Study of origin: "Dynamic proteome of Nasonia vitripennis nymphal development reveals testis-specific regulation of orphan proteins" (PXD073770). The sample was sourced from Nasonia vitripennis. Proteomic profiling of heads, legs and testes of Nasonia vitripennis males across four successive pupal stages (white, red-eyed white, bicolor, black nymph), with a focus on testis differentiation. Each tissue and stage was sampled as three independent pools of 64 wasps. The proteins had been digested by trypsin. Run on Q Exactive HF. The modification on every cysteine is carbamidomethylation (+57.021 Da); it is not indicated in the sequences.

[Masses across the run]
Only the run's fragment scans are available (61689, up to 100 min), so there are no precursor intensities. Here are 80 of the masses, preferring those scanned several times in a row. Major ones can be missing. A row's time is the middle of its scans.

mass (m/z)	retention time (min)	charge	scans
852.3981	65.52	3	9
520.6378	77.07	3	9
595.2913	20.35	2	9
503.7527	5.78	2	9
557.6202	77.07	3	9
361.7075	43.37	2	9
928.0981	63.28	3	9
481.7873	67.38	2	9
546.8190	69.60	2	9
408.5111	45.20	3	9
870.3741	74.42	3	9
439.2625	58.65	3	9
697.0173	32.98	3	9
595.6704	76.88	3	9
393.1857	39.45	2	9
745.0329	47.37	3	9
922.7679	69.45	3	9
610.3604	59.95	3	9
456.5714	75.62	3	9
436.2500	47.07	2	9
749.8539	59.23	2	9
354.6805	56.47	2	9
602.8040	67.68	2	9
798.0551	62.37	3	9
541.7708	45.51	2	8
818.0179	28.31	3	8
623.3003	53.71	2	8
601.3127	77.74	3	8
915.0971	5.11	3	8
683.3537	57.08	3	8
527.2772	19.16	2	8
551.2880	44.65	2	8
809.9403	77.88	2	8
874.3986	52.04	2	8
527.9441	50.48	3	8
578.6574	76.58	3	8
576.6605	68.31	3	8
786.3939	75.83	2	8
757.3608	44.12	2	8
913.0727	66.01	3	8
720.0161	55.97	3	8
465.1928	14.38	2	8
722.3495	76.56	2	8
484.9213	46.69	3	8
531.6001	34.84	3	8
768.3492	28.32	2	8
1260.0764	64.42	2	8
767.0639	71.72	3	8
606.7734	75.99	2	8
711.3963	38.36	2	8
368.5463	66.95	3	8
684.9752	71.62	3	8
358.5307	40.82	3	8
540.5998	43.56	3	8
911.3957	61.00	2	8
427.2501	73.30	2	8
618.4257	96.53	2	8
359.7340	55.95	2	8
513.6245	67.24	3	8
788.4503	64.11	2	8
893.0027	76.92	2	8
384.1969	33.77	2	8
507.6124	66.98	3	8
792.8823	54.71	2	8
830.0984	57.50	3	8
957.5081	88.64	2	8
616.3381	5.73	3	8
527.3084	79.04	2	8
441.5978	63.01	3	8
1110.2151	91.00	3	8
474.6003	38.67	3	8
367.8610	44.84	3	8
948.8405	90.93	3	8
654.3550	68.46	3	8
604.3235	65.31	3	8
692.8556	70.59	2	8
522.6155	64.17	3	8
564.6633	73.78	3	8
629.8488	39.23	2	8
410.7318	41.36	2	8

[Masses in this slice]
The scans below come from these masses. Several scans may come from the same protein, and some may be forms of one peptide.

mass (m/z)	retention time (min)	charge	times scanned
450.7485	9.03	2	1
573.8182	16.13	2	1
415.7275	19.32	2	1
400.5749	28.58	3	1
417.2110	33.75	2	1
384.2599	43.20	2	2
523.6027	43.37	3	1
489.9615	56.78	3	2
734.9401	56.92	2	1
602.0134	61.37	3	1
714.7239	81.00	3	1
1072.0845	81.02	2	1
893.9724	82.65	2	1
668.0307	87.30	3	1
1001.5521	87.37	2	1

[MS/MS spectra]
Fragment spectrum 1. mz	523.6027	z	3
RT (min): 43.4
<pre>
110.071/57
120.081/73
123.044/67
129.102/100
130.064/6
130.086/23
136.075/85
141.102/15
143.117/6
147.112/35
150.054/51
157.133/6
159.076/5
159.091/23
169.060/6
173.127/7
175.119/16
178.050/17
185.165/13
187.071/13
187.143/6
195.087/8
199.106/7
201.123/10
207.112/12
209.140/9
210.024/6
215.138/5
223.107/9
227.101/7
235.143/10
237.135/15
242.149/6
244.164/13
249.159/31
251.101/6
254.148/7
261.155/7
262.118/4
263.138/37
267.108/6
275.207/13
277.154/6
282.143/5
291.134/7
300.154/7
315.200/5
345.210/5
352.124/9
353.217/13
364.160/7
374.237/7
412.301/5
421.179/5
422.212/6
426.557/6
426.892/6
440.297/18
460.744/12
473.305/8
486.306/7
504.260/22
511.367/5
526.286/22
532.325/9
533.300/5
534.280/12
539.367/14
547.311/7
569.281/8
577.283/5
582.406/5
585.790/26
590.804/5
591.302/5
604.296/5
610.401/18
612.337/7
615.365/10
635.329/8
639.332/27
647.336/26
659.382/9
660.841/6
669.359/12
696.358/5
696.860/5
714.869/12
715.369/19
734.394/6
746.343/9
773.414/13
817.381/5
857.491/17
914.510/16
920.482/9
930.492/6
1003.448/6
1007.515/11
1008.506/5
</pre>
Assigned peaks:
147.112 → y1+ +K
244.164 → y2+ +P
345.210 → y3+ +T
473.305 → y4+ +K
773.414 → y7+ +NGE
920.482 → y8+ +F
460.744 → y8++
1007.515 → y9+ +S
504.260 → y9++
585.790 → y10++ +Y
635.329 → y11++ +V
187.071 → b2+ +EG
300.154 → b3+ +L
129.102 → y1-H2O+
130.086 → y1-NH3+
577.283 → y10-NH3++
169.060 → b2-H2O+
282.143 → b3-H2O+
159.076 → a2+
120.081 → imm(F)
136.075 → imm(Y)
ID: EGLVYSFNGEKTPK (0.99)
From: UMP-CMP kinase (A0A7M7IPG5)

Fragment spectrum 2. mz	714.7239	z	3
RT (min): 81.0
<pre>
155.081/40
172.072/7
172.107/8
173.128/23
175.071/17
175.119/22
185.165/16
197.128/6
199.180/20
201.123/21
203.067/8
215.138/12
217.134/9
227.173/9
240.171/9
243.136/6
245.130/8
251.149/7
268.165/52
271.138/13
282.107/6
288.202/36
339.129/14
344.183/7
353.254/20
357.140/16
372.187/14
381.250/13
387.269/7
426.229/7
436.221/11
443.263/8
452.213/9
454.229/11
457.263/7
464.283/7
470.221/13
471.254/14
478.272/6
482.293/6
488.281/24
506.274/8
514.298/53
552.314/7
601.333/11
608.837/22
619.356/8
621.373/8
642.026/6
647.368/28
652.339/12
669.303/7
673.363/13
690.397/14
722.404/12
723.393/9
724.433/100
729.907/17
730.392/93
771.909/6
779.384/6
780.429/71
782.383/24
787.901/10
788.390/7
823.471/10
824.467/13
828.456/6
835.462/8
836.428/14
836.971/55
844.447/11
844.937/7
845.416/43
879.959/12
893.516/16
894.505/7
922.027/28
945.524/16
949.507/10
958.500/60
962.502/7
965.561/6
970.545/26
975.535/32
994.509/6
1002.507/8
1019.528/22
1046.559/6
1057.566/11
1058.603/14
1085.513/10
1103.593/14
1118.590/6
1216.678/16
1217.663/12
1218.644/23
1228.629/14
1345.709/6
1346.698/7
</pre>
Assigned peaks:
175.119 → y1+ +R
288.202 → y2+ +I
514.298 → y4+ +PE
724.433 → y6+ +PL
975.535 → y8+ +HN
1103.593 → y9+ +Q
1216.678 → y10+ +L
608.837 → y10++
1345.709 → y11+ +E
673.363 → y11++
729.907 → y12++ +L
780.429 → y13++ +T
836.971 → y14++ +I
893.516 → y15++ +L
922.027 → y16++ +G
970.545 → y17++ +P
647.368 → y17+++
203.067 → b2+ +DS
357.140 → b4+ +PG
470.221 → b5+ +L
958.500 → y8-NH3+
771.909 → y13-NH3++
828.456 → y14-NH3++
282.107 → b3-H2O+
339.129 → b4-H2O+
452.213 → b5-H2O+
175.071 → a2+
155.081 → int. PG
197.128 → int. IT-H2O
199.180 → int. LI-CO
215.138 → int. IT
227.173 → int. LI
268.165 → int. PGL
344.183 → int. TLE
381.250 → int. PGLI
457.263 → int. ITLE
482.293 → int. PGLIT
ID: DSPGLITLELQHNPLPEIR (0.99)
From: Uncharacterized protein (A0A7M7QQB5)

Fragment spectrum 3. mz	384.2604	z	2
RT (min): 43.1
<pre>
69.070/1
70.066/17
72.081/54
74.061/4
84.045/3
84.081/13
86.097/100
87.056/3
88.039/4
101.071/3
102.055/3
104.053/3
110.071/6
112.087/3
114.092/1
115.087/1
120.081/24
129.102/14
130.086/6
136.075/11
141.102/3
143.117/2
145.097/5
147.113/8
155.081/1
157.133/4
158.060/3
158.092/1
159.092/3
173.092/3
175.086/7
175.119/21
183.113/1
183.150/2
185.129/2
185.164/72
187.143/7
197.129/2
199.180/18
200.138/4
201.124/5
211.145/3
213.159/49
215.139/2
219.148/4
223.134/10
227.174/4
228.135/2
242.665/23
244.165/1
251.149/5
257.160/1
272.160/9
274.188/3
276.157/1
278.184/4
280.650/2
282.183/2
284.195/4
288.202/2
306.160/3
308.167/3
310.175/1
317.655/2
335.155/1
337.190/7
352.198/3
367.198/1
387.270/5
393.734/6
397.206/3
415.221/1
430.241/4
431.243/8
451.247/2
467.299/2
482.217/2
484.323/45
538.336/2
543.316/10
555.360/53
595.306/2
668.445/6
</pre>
Assigned peaks:
175.119 → y1+ +R
274.188 → y2+ +V
387.270 → y3+ +L
484.323 → y4+ +P
242.665 → y4++
555.360 → y5+ +A
278.184 → y5++
668.445 → y6+ +L
213.159 → b2+ +VL
284.195 → b3+ +A
158.092 → y1-NH3+
257.160 → y2-NH3+
467.299 → y4-NH3+
538.336 → y5-NH3+
185.164 → a2+
157.133 → int. LA-CO
183.150 → int. PL-CO
185.129 → int. LA
211.145 → int. PL
282.183 → int. LAP
70.066 → imm(P)
72.081 → imm(V)
86.097 → imm(L/I)
112.087 → imm(R-NH3)
ID: VLAPLVR (0.90)
From: Uncharacterized protein (A0A7M7QQB5)

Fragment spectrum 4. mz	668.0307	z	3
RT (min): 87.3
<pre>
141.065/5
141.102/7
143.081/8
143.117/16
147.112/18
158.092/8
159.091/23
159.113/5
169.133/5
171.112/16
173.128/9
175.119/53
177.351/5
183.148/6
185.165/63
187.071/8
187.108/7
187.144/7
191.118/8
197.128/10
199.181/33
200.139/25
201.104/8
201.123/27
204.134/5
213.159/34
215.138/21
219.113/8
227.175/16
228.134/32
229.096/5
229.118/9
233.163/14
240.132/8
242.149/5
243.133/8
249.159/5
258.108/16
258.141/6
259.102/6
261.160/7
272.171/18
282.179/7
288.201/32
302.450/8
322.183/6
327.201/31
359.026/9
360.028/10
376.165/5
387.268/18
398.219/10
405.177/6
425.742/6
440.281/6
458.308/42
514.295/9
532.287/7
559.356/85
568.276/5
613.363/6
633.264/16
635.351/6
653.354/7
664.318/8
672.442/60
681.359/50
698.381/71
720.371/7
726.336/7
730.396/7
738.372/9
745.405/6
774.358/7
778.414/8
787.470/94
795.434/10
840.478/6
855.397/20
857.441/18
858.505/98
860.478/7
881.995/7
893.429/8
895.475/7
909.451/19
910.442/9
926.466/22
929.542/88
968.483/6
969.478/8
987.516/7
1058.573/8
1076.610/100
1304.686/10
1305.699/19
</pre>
Assigned peaks:
175.119 → y1+ +R
288.201 → y2+ +L
387.268 → y3+ +V
458.308 → y4+ +A
559.356 → y5+ +T
672.442 → y6+ +L
787.470 → y7+ +D
858.505 → y8+ +A
929.542 → y9+ +A
1076.610 → y10+ +F
1304.686 → y12+ +PM
895.475 → y17++
213.159 → b2+ +VL
327.201 → b3+ +N
440.281 → b4+ +L
698.381 → b7+ +SGN
795.434 → b8+ +P
926.466 → b9+ +M
158.092 → y1-NH3+
681.359 → b7-NH3+
778.414 → b8-NH3+
909.451 → b9-NH3+
185.165 → a2+
143.081 → int. AA
143.117 → int. AV-CO
171.112 → int. AV
173.128 → int. LS-CO
187.071 → int. AD
187.144 → int. LT-CO
191.118 → int. FA-CO
197.128 → int. LT-H2O
200.139 → int. LN-CO
201.123 → int. LS
215.138 → int. LT
219.113 → int. FA
228.134 → int. LN
229.118 → int. DL
258.108 → int. AAD
259.102 → int. SGN
376.165 → int. PMF
405.177 → int. FAAD
ID: VLNLSGNPMFAADLTAVLR (0.99)
From: Uncharacterized protein (A0A7M7QQB5)

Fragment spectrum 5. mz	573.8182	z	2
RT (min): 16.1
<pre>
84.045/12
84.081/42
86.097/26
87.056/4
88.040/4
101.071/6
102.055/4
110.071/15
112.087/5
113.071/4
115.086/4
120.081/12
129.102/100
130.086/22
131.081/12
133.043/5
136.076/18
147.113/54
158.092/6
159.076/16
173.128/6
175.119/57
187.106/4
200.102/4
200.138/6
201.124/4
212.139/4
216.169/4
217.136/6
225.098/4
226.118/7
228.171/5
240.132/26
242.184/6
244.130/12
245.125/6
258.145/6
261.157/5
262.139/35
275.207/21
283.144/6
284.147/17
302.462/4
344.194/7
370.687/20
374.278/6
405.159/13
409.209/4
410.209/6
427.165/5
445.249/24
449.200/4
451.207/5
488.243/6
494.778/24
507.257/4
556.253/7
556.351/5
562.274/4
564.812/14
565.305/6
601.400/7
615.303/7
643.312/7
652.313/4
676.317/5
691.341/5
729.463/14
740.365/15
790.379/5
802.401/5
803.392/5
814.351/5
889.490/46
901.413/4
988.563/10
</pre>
Assigned peaks:
147.113 → y1+ +K
275.207 → y2+ +K
374.278 → y3+ +V
601.400 → y5+ +NI
729.463 → y6+ +Q
889.490 → y7+ +C
445.249 → y7++
988.563 → y8+ +V
494.778 → y8++
159.076 → b2+ +GT
258.145 → b3+ +V
129.102 → y1-H2O+
130.086 → y1-NH3+
240.132 → b3-H2O+
131.081 → a2+
564.812 → p-H2O++
565.305 → p-NH3++
84.045 → imm(Q-NH3)
84.081 → imm(K-NH3)
86.097 → imm(L/I)
87.056 → imm(N)
101.071 → imm(Q)
133.043 → imm(C(cam))
ID: GTVCQNIVKK (0.99)
From: UMP-CMP kinase (A0A7M7IPG5)

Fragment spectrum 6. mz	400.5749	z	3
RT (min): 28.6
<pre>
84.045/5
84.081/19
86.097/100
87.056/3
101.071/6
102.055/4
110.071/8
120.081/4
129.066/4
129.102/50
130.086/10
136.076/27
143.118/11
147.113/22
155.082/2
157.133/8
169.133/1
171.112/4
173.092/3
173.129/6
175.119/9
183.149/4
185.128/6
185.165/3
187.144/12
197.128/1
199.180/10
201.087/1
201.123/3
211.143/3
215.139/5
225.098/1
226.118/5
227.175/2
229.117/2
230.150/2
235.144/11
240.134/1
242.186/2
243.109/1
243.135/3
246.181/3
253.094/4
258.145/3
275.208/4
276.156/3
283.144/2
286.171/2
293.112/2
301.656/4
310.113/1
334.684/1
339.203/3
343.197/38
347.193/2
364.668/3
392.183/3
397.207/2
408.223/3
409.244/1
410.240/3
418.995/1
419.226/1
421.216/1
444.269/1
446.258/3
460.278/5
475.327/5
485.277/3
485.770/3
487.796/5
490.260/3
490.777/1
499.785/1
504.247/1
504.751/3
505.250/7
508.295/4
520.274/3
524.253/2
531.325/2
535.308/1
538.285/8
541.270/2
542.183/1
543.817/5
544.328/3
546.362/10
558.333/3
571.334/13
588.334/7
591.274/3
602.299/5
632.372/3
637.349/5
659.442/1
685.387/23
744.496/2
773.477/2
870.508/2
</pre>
Assigned peaks:
147.113 → y1+ +K
275.208 → y2+ +K
475.327 → y4+ +SL
546.362 → y5+ +A
659.442 → y6+ +L
773.477 → y7+ +N
444.269 → y8++ +N
508.295 → y10++ +GA
543.817 → y11++ +A
185.128 → b2+ +IA
541.270 → b6+
129.102 → y1-H2O+
130.086 → y1-NH3+
870.508 → y8-NH3+
499.785 → y10-NH3++
535.308 → y11-NH3++
524.253 → b6-NH3+
157.133 → a2+
243.109 → int. GAN
84.081 → imm(K-NH3)
86.097 → imm(L/I)
87.056 → imm(N)
ID: IAGANNLASLKK (0.99)
From: Uncharacterized protein (A0A7M7QQB5)
Likely co-fragmented peptide: IPQLAEK, charge 2, m/z 399.74; its peaks: b2+ 211.143, y2+ 276.156, b3+ 339.203, y3+ 347.193, y4+ 460.278, y5+ 588.334, y6+ 685.387

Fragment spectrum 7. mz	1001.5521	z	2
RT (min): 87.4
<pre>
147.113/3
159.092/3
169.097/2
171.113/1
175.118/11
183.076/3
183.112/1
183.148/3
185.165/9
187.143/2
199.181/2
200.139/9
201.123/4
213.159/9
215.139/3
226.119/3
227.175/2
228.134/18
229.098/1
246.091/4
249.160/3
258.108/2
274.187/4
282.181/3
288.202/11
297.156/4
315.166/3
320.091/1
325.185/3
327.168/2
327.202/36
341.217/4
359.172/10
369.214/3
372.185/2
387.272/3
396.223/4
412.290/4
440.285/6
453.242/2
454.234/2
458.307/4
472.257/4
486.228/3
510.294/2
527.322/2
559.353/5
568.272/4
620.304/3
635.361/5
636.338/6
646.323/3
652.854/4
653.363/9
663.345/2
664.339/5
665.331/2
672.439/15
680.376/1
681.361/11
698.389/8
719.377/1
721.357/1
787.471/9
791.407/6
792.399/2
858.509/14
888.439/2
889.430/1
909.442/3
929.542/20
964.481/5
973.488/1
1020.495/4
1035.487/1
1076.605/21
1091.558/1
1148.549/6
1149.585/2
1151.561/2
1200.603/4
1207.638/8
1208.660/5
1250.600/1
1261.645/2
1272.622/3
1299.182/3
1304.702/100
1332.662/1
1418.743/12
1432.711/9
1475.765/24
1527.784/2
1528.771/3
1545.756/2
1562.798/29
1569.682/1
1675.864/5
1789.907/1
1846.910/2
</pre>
The same neutral mass as scan 4, in a different charge state and at about the same time. The peaks in common include that scan's y4+, y5+, y6+, y7+, y8+, y9+, y10+ and y12+.
Assigned peaks:
175.118 → y1+ +R
288.202 → y2+ +L
387.272 → y3+ +V
458.307 → y4+ +A
559.353 → y5+ +T
672.439 → y6+ +L
787.471 → y7+ +D
858.509 → y8+ +A
929.542 → y9+ +A
1076.605 → y10+ +F
1207.638 → y11+ +M
1304.702 → y12+ +P
652.854 → y12++
1418.743 → y13+ +N
1475.765 → y14+ +G
1562.798 → y15+ +S
1675.864 → y16+ +L
1789.907 → y17+ +N
213.159 → b2+ +VL
327.202 → b3+ +N
440.285 → b4+ +L
527.322 → b5+ +S
698.389 → b7+ +GN
1545.756 → y15-NH3+
510.294 → b5-NH3+
680.376 → b7-H2O+
681.361 → b7-NH3+
909.442 → b9-NH3+
185.165 → a2+
412.290 → a4+
171.113 → int. AV
183.112 → int. LS-H2O
187.143 → int. LT-CO
200.139 → int. LN-CO
201.123 → int. LS
215.139 → int. LT
228.134 → int. LN
229.098 → int. PM
258.108 → int. AAD
297.156 → int. NLS-H2O
315.166 → int. NLS
341.217 → int. LNL
372.185 → int. NLSG
ID: VLNLSGNPMFAADLTAVLR (0.90)
From: Uncharacterized protein (A0A7M7QQB5)

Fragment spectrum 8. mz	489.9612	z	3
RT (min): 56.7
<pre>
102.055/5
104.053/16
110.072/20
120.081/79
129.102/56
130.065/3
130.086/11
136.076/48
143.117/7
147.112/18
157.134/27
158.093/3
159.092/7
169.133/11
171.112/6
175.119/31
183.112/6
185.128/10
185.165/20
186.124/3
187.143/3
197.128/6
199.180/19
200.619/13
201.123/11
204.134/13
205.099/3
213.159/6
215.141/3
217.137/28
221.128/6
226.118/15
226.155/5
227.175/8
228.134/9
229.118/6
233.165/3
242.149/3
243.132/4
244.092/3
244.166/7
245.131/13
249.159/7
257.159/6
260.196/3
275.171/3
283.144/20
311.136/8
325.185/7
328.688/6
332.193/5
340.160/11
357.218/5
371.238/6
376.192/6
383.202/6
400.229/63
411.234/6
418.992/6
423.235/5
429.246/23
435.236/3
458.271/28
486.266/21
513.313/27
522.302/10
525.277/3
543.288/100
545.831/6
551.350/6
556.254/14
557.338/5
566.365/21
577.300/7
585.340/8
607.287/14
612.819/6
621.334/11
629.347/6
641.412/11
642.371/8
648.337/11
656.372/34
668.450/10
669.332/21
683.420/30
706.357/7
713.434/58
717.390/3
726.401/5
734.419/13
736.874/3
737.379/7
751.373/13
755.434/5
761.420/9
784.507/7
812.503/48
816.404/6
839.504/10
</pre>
Assigned peaks:
147.112 → y1+ +K
204.134 → y2+ +G
275.171 → y3+ +A
332.193 → y4+ +G
429.246 → y5+ +P
486.266 → y6+ +G
543.288 → y7+ +G
656.372 → y8+ +L
328.688 → y8++
755.434 → y9+ +V
226.155 → b2+ +KP
566.365 → b5+ +QVL
713.434 → b6+ +F
357.218 → b6++
812.503 → b7+ +V
129.102 → y1-H2O+
130.086 → y1-NH3+
186.124 → y2-H2O+
257.159 → y3-H2O+
784.507 → a7+
226.118 → int. PGA
228.134 → int. LGG
325.185 → int. PQV
585.340 → int. PQVLF
120.081 → imm(F)
ID: KPQVLFVLGGPGAGK (0.99)
From: UMP-CMP kinase (A0A7M7IPG5)
Likely co-fragmented peptide: VKELLAQGLLPQR, charge 3, m/z 488.97; its peaks: y1+ 175.119, y3+ 400.229, y4+ 513.313, y6+ 683.420, b8+ 839.504

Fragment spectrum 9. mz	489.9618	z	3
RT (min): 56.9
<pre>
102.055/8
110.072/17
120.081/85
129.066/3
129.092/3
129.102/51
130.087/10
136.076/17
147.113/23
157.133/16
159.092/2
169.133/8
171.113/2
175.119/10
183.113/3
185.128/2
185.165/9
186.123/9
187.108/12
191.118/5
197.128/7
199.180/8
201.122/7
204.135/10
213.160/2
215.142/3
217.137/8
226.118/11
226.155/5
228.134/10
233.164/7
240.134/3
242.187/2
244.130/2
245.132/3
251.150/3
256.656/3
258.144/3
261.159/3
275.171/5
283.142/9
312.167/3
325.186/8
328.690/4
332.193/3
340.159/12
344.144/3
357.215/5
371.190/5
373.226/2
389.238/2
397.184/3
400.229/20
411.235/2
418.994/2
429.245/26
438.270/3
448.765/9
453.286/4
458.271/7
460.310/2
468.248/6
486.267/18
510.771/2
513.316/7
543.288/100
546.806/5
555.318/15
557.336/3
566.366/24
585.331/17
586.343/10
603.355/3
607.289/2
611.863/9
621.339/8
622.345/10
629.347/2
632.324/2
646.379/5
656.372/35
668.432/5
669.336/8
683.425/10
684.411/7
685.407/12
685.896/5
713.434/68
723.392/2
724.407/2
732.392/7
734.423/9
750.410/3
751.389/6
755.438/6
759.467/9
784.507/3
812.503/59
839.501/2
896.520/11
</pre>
The same precursor as scan 8 and at about the same time. The peaks in common include scan 8's y3+, y4+, y5+, y6+, y7+, y8+, y8++ and y9+.
Assigned peaks:
147.113 → y1+ +K
204.135 → y2+ +G
275.171 → y3+ +A
332.193 → y4+ +G
429.245 → y5+ +P
486.267 → y6+ +G
543.288 → y7+ +G
656.372 → y8+ +L
328.690 → y8++
755.438 → y9+ +V
226.155 → b2+ +KP
453.286 → b4+ +QV
566.366 → b5+ +L
713.434 → b6+ +F
812.503 → b7+ +V
129.102 → y1-H2O+
130.087 → y1-NH3+
186.123 → y2-H2O+
187.108 → y2-NH3+
258.144 → y3-NH3+
784.507 → a7+
129.066 → int. GA
171.113 → int. LG
185.165 → int. VL-CO
213.160 → int. VL
226.118 → int. PQ
228.134 → int. QV
233.164 → int. LF-CO
261.159 → int. LF
283.142 → int. GPGA
325.186 → int. PQV
438.270 → int. PQVL
684.411 → int. PQVLFV
120.081 → imm(F)
ID: KPQVLFVLGGPGAGK (0.99)
From: UMP-CMP kinase (A0A7M7IPG5)
Likely co-fragmented peptide: VKELLAQGLLPQR, charge 3, m/z 488.97; its peaks: y1+ 175.119, b3+ 357.215, y3+ 400.229, y4+ 513.316, y6+ 683.425, b8+ 839.501

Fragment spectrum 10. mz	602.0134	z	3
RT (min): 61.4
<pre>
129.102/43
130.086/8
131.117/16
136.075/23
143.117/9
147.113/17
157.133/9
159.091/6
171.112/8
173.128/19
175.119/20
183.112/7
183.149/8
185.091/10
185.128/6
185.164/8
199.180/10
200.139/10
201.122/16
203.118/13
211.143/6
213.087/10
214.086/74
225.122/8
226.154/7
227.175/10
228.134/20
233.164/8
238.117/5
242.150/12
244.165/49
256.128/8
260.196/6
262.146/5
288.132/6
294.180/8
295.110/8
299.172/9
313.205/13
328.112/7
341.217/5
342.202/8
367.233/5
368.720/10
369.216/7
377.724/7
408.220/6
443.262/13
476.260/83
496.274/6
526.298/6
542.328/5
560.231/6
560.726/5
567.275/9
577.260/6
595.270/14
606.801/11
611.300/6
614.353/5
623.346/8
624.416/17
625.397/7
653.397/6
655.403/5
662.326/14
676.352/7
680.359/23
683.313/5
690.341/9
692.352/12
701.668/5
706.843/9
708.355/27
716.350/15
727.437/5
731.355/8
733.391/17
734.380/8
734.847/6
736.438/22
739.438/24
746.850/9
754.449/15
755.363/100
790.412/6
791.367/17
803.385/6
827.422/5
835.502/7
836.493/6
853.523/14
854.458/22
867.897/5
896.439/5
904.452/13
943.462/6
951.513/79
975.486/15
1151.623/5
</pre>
Assigned peaks:
147.113 → y1+ +K
244.165 → y2+ +P
624.416 → y6+
739.438 → y7+ +D
854.458 → y8+ +D
951.513 → y9+ +P
476.260 → y9++
1151.623 → y11+ +TV
201.122 → b2+ +LS
443.262 → b4+ +KN
653.397 → b6+ +PL
754.449 → b7+ +T
377.724 → b7++
853.523 → b8+ +V
129.102 → y1-H2O+
130.086 → y1-NH3+
226.154 → y2-H2O+
183.112 → b2-H2O+
262.146 → b5-NH3++
736.438 → b7-H2O+
368.720 → b7-H2O++
369.216 → b7-NH3++
835.502 → b8-H2O+
836.493 → b8-NH3+
173.128 → a2+
328.112 → int. PDD
595.270 → int. PDDGPL
ID: LSKNPLTVPDDGPLLPK (0.99)
From: Uncharacterized protein (A0A7M7QQB5)

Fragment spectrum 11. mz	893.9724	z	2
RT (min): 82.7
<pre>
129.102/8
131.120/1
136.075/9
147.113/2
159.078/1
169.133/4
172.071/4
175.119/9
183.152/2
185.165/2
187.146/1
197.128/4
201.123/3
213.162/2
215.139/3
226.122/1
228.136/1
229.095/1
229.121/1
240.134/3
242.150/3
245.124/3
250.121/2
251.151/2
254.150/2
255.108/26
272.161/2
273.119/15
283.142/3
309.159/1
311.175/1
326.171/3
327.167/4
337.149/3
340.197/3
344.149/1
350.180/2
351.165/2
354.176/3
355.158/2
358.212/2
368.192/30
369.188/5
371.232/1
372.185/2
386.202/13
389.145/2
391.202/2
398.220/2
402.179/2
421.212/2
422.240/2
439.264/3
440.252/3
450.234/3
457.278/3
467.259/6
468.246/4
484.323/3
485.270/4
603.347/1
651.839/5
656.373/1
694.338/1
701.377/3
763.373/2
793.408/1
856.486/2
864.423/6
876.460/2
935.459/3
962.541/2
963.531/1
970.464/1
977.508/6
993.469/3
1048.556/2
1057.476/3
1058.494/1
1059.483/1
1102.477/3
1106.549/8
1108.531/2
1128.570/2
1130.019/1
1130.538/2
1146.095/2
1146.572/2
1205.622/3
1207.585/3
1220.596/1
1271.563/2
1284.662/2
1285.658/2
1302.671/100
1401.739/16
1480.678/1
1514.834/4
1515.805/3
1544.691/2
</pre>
Assigned peaks:
175.119 → y1+ +R
603.347 → y5+
763.373 → y6+ +C
864.423 → y7+ +T
977.508 → y8+ +I
1106.549 → y9+ +E
1205.622 → y10+ +V
1302.671 → y11+ +P
651.839 → y11++
1401.739 → y12+ +V
701.377 → y12++
1514.834 → y13+ +I
172.071 → b2+ +NG
273.119 → b3+ +T
386.202 → b4+ +I
485.270 → b5+ +V
1284.662 → y11-H2O+
255.108 → b3-H2O+
368.192 → b4-H2O+
467.259 → b5-H2O+
468.246 → b5-NH3+
793.408 → b8-NH3+
245.124 → a3+
457.278 → a5+
159.078 → int. GT
169.133 → int. VP-CO
197.128 → int. VP
201.123 → int. SL
215.139 → int. TI
254.150 → int. GTI-H2O
272.161 → int. GTI
326.171 → int. PVE
1285.658 → y11-H2O+ 13C
ID: NGTIVPVEITCSLLDR (0.99)
From: UMP-CMP kinase (A0A7M7IPG5)

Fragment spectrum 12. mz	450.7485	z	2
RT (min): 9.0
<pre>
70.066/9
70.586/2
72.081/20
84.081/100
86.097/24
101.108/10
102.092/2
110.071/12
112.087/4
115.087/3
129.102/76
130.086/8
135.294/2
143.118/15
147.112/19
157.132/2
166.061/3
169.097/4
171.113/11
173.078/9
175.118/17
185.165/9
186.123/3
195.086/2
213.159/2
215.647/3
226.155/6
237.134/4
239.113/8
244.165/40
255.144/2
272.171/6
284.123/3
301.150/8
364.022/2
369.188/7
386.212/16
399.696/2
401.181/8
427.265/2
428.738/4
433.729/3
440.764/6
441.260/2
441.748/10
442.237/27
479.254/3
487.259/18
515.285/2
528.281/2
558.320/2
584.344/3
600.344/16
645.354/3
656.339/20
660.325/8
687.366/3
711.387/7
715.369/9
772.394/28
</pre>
Assigned peaks:
175.118 → y1+ +R
386.212 → y3+ +PN
487.259 → y4+ +T
600.344 → y5+ +L
715.369 → y6+ +D
772.394 → y7+ +G
186.123 → b2+ +KG
301.150 → b3+ +D
515.285 → b5+ +LT
369.188 → y3-NH3+
169.097 → b2-NH3+
284.123 → b3-NH3+
101.108 → a1+
441.748 → p-H2O++
442.237 → p-NH3++
70.066 → imm(P)
84.081 → imm(K-NH3)
86.097 → imm(L/I)
112.087 → imm(R-NH3)
ID: KGDLTPNR (0.98)
From: Uncharacterized protein (A0A7M7QQB5)

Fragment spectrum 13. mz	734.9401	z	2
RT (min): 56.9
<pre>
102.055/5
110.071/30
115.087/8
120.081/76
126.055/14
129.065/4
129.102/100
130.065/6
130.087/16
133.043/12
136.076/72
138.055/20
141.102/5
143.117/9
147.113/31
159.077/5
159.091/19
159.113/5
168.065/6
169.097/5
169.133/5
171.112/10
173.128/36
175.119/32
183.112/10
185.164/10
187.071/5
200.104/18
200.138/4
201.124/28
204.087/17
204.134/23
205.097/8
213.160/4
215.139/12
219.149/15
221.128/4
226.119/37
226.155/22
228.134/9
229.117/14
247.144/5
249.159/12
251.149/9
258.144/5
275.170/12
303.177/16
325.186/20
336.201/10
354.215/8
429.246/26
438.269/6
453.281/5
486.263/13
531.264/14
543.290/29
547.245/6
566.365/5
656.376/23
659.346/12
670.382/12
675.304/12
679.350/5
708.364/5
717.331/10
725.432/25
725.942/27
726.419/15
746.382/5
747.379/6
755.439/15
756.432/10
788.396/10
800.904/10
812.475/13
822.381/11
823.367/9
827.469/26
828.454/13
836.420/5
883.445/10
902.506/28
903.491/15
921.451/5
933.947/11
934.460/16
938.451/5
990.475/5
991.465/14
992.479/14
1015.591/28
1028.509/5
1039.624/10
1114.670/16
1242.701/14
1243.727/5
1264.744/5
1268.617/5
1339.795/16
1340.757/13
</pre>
Assigned peaks:
147.113 → y1+ +K
204.134 → y2+ +G
275.170 → y3+ +A
429.246 → y5+ +PG
486.263 → y6+ +G
543.290 → y7+ +G
656.376 → y8+ +L
755.439 → y9+ +V
902.506 → y10+ +F
1015.591 → y11+ +L
1114.670 → y12+ +V
1242.701 → y13+ +Q
1339.795 → y14+ +P
670.382 → y14++
226.155 → b2+ +KP
354.215 → b3+ +Q
453.281 → b4+ +V
566.365 → b5+ +L
1039.624 → b10+
1264.744 → b13+ +PGA
129.102 → y1-H2O+
130.087 → y1-NH3+
258.144 → y3-NH3+
336.201 → b3-H2O+
725.432 → p-H2O++
226.119 → int. PGA
228.134 → int. LGG
325.186 → int. PQV
438.269 → int. PQVL
120.081 → imm(F)
ID: KPQVLFVLGGPGAGK with an M+1 precursor (0.99)
From: UMP-CMP kinase (A0A7M7IPG5)

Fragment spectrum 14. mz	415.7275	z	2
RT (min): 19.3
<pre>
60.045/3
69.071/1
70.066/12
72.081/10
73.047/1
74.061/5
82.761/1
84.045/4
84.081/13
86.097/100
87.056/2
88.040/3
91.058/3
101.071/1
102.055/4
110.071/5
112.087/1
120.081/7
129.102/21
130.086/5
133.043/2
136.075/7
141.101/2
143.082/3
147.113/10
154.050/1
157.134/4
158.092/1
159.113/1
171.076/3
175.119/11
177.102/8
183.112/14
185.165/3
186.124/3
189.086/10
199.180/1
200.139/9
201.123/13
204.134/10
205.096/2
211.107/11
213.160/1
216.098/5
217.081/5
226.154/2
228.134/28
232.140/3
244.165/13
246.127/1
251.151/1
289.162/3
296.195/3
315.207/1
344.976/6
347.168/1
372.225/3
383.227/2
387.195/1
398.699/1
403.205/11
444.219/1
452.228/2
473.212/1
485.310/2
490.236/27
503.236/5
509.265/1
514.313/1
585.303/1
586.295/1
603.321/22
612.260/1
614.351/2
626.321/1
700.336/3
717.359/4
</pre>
Assigned peaks:
175.119 → y1+ +R
289.162 → y2+ +N
403.205 → y3+ +N
490.236 → y4+ +S
603.321 → y5+ +L
717.359 → y6+ +N
228.134 → b2+ +LN
158.092 → y1-NH3+
473.212 → y4-NH3+
586.295 → y5-NH3+
700.336 → y6-NH3+
211.107 → b2-NH3+
200.139 → a2+
183.112 → int. LS-H2O
201.123 → int. LS
60.045 → imm(S)
86.097 → imm(L/I)
87.056 → imm(N)
112.087 → imm(R-NH3)
ID: LNLSNNR (0.99)
From: Uncharacterized protein (A0A7M7QQB5)

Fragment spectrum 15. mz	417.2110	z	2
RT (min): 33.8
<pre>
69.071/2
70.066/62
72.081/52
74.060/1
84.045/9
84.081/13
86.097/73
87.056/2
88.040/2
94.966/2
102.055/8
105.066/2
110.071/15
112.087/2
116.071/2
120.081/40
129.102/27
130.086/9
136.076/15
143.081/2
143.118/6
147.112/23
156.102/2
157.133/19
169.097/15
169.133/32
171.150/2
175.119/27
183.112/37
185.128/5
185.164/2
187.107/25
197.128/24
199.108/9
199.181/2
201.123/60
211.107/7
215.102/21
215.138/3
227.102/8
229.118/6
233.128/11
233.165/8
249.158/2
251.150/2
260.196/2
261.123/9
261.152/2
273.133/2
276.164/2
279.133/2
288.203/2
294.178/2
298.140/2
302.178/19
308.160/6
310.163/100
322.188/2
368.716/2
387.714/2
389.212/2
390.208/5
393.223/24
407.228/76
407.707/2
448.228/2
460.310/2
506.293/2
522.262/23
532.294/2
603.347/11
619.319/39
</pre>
Assigned peaks:
175.119 → y1+ +R
322.188 → y2+ +F
393.223 → y3+ +A
522.262 → y4+ +E
619.319 → y5+ +P
310.163 → y5++
215.102 → b2+ +VD
187.107 → a2+
298.140 → int. PEA
70.066 → imm(P)
72.081 → imm(V)
84.045 → imm(E-H2O)
88.040 → imm(D)
102.055 → imm(E)
112.087 → imm(R-NH3)
120.081 → imm(F)
ID: VDPEAFR (0.99)
From: Uncharacterized protein (A0A7M7QQB5)

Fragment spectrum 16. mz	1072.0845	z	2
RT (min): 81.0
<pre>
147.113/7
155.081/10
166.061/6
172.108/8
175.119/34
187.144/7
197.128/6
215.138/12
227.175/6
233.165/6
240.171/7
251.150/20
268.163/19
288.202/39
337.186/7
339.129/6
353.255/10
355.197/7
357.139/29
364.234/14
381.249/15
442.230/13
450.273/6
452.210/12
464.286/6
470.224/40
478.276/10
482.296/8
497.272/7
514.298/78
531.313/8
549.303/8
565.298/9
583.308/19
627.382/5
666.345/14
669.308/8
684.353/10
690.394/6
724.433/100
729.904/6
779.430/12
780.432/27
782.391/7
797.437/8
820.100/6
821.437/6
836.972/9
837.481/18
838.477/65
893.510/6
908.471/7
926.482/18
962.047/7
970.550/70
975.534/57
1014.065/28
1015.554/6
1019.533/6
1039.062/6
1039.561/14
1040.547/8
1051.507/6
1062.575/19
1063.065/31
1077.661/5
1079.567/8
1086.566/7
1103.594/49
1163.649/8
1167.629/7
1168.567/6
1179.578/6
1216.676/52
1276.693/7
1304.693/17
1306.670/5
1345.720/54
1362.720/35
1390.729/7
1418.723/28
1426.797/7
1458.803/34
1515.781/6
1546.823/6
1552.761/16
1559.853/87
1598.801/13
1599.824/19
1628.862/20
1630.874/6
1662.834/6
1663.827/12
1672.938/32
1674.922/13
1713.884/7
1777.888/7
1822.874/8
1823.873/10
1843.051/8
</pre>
Assigned peaks:
175.119 → y1+ +R
288.202 → y2+ +I
514.298 → y4+ +PE
627.382 → y5+ +L
724.433 → y6+ +P
838.477 → y7+ +N
975.534 → y8+ +H
1103.594 → y9+ +Q
1216.676 → y10+ +L
1345.720 → y11+ +E
1458.803 → y12+ +L
729.904 → y12++
1559.853 → y13+ +T
780.432 → y13++
1672.938 → y14+ +I
836.972 → y14++
893.510 → y15++ +L
1843.051 → y16+ +G
970.550 → y17++ +P
1014.065 → y18++ +S
357.139 → b4+
470.224 → b5+ +L
583.308 → b6+ +I
684.353 → b7+ +T
797.437 → b8+ +L
926.482 → b9+ +E
1039.561 → b10+ +L
1167.629 → b11+ +Q
1304.693 → b12+ +H
1418.723 → b13+ +N
1515.781 → b14+ +P
1628.862 → b15+ +L
497.272 → y4-NH3+
1086.566 → y9-NH3+
339.129 → b4-H2O+
452.210 → b5-H2O+
565.298 → b6-H2O+
666.345 → b7-H2O+
779.430 → b8-H2O+
908.471 → b9-H2O+
442.230 → a5+
1276.693 → a12+
1390.729 → a13+
1062.575 → p-H2O++
1063.065 → p-NH3++
155.081 → int. PG
187.144 → int. IT-CO
197.128 → int. IT-H2O
215.138 → int. IT
227.175 → int. LI
268.163 → int. PGL
355.197 → int. SPGL
381.249 → int. PGLI
482.296 → int. PGLIT
837.481 → y14++ 13C
ID: DSPGLITLELQHNPLPEIR with an M+1 precursor (0.99)
From: Uncharacterized protein (A0A7M7QQB5)

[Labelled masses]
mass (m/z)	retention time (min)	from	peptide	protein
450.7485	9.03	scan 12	KGDLTPNR	Uncharacterized protein (A0A7M7QQB5)
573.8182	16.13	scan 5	GTVCQNIVKK	UMP-CMP kinase (A0A7M7IPG5)
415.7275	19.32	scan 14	LNLSNNR	Uncharacterized protein (A0A7M7QQB5)
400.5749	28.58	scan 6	IAGANNLASLKK	Uncharacterized protein (A0A7M7QQB5)
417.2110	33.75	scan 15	VDPEAFR	Uncharacterized protein (A0A7M7QQB5)
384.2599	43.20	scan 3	VLAPLVR	Uncharacterized protein (A0A7M7QQB5)
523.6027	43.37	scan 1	EGLVYSFNGEKTPK	UMP-CMP kinase (A0A7M7IPG5)
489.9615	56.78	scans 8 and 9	KPQVLFVLGGPGAGK	UMP-CMP kinase (A0A7M7IPG5)
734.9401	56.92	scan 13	KPQVLFVLGGPGAGK with an M+1 precursor	UMP-CMP kinase (A0A7M7IPG5)
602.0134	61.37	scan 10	LSKNPLTVPDDGPLLPK	Uncharacterized protein (A0A7M7QQB5)
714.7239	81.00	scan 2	DSPGLITLELQHNPLPEIR	Uncharacterized protein (A0A7M7QQB5)
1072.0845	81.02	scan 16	DSPGLITLELQHNPLPEIR with an M+1 precursor	Uncharacterized protein (A0A7M7QQB5)
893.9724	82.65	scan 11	NGTIVPVEITCSLLDR	UMP-CMP kinase (A0A7M7IPG5)
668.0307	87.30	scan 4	VLNLSGNPMFAADLTAVLR	Uncharacterized protein (A0A7M7QQB5)
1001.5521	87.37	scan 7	VLNLSGNPMFAADLTAVLR	Uncharacterized protein (A0A7M7QQB5)

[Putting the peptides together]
- Scans 1, 5, 8, 9, 11 and 13: 4 peptides of UMP-CMP kinase (A0A7M7IPG5). These scans cover residues 40-64, 97-112 and 205-218 of its 233 residues.
- Scans 2, 3, 4, 6, 7, 10, 12, 14, 15 and 16: 8 peptides of Uncharacterized protein (A0A7M7QQB5). These scans cover residues 139-164, 263-269, 347-365, 497-513, 545-563 and 672-679 of its 694 residues.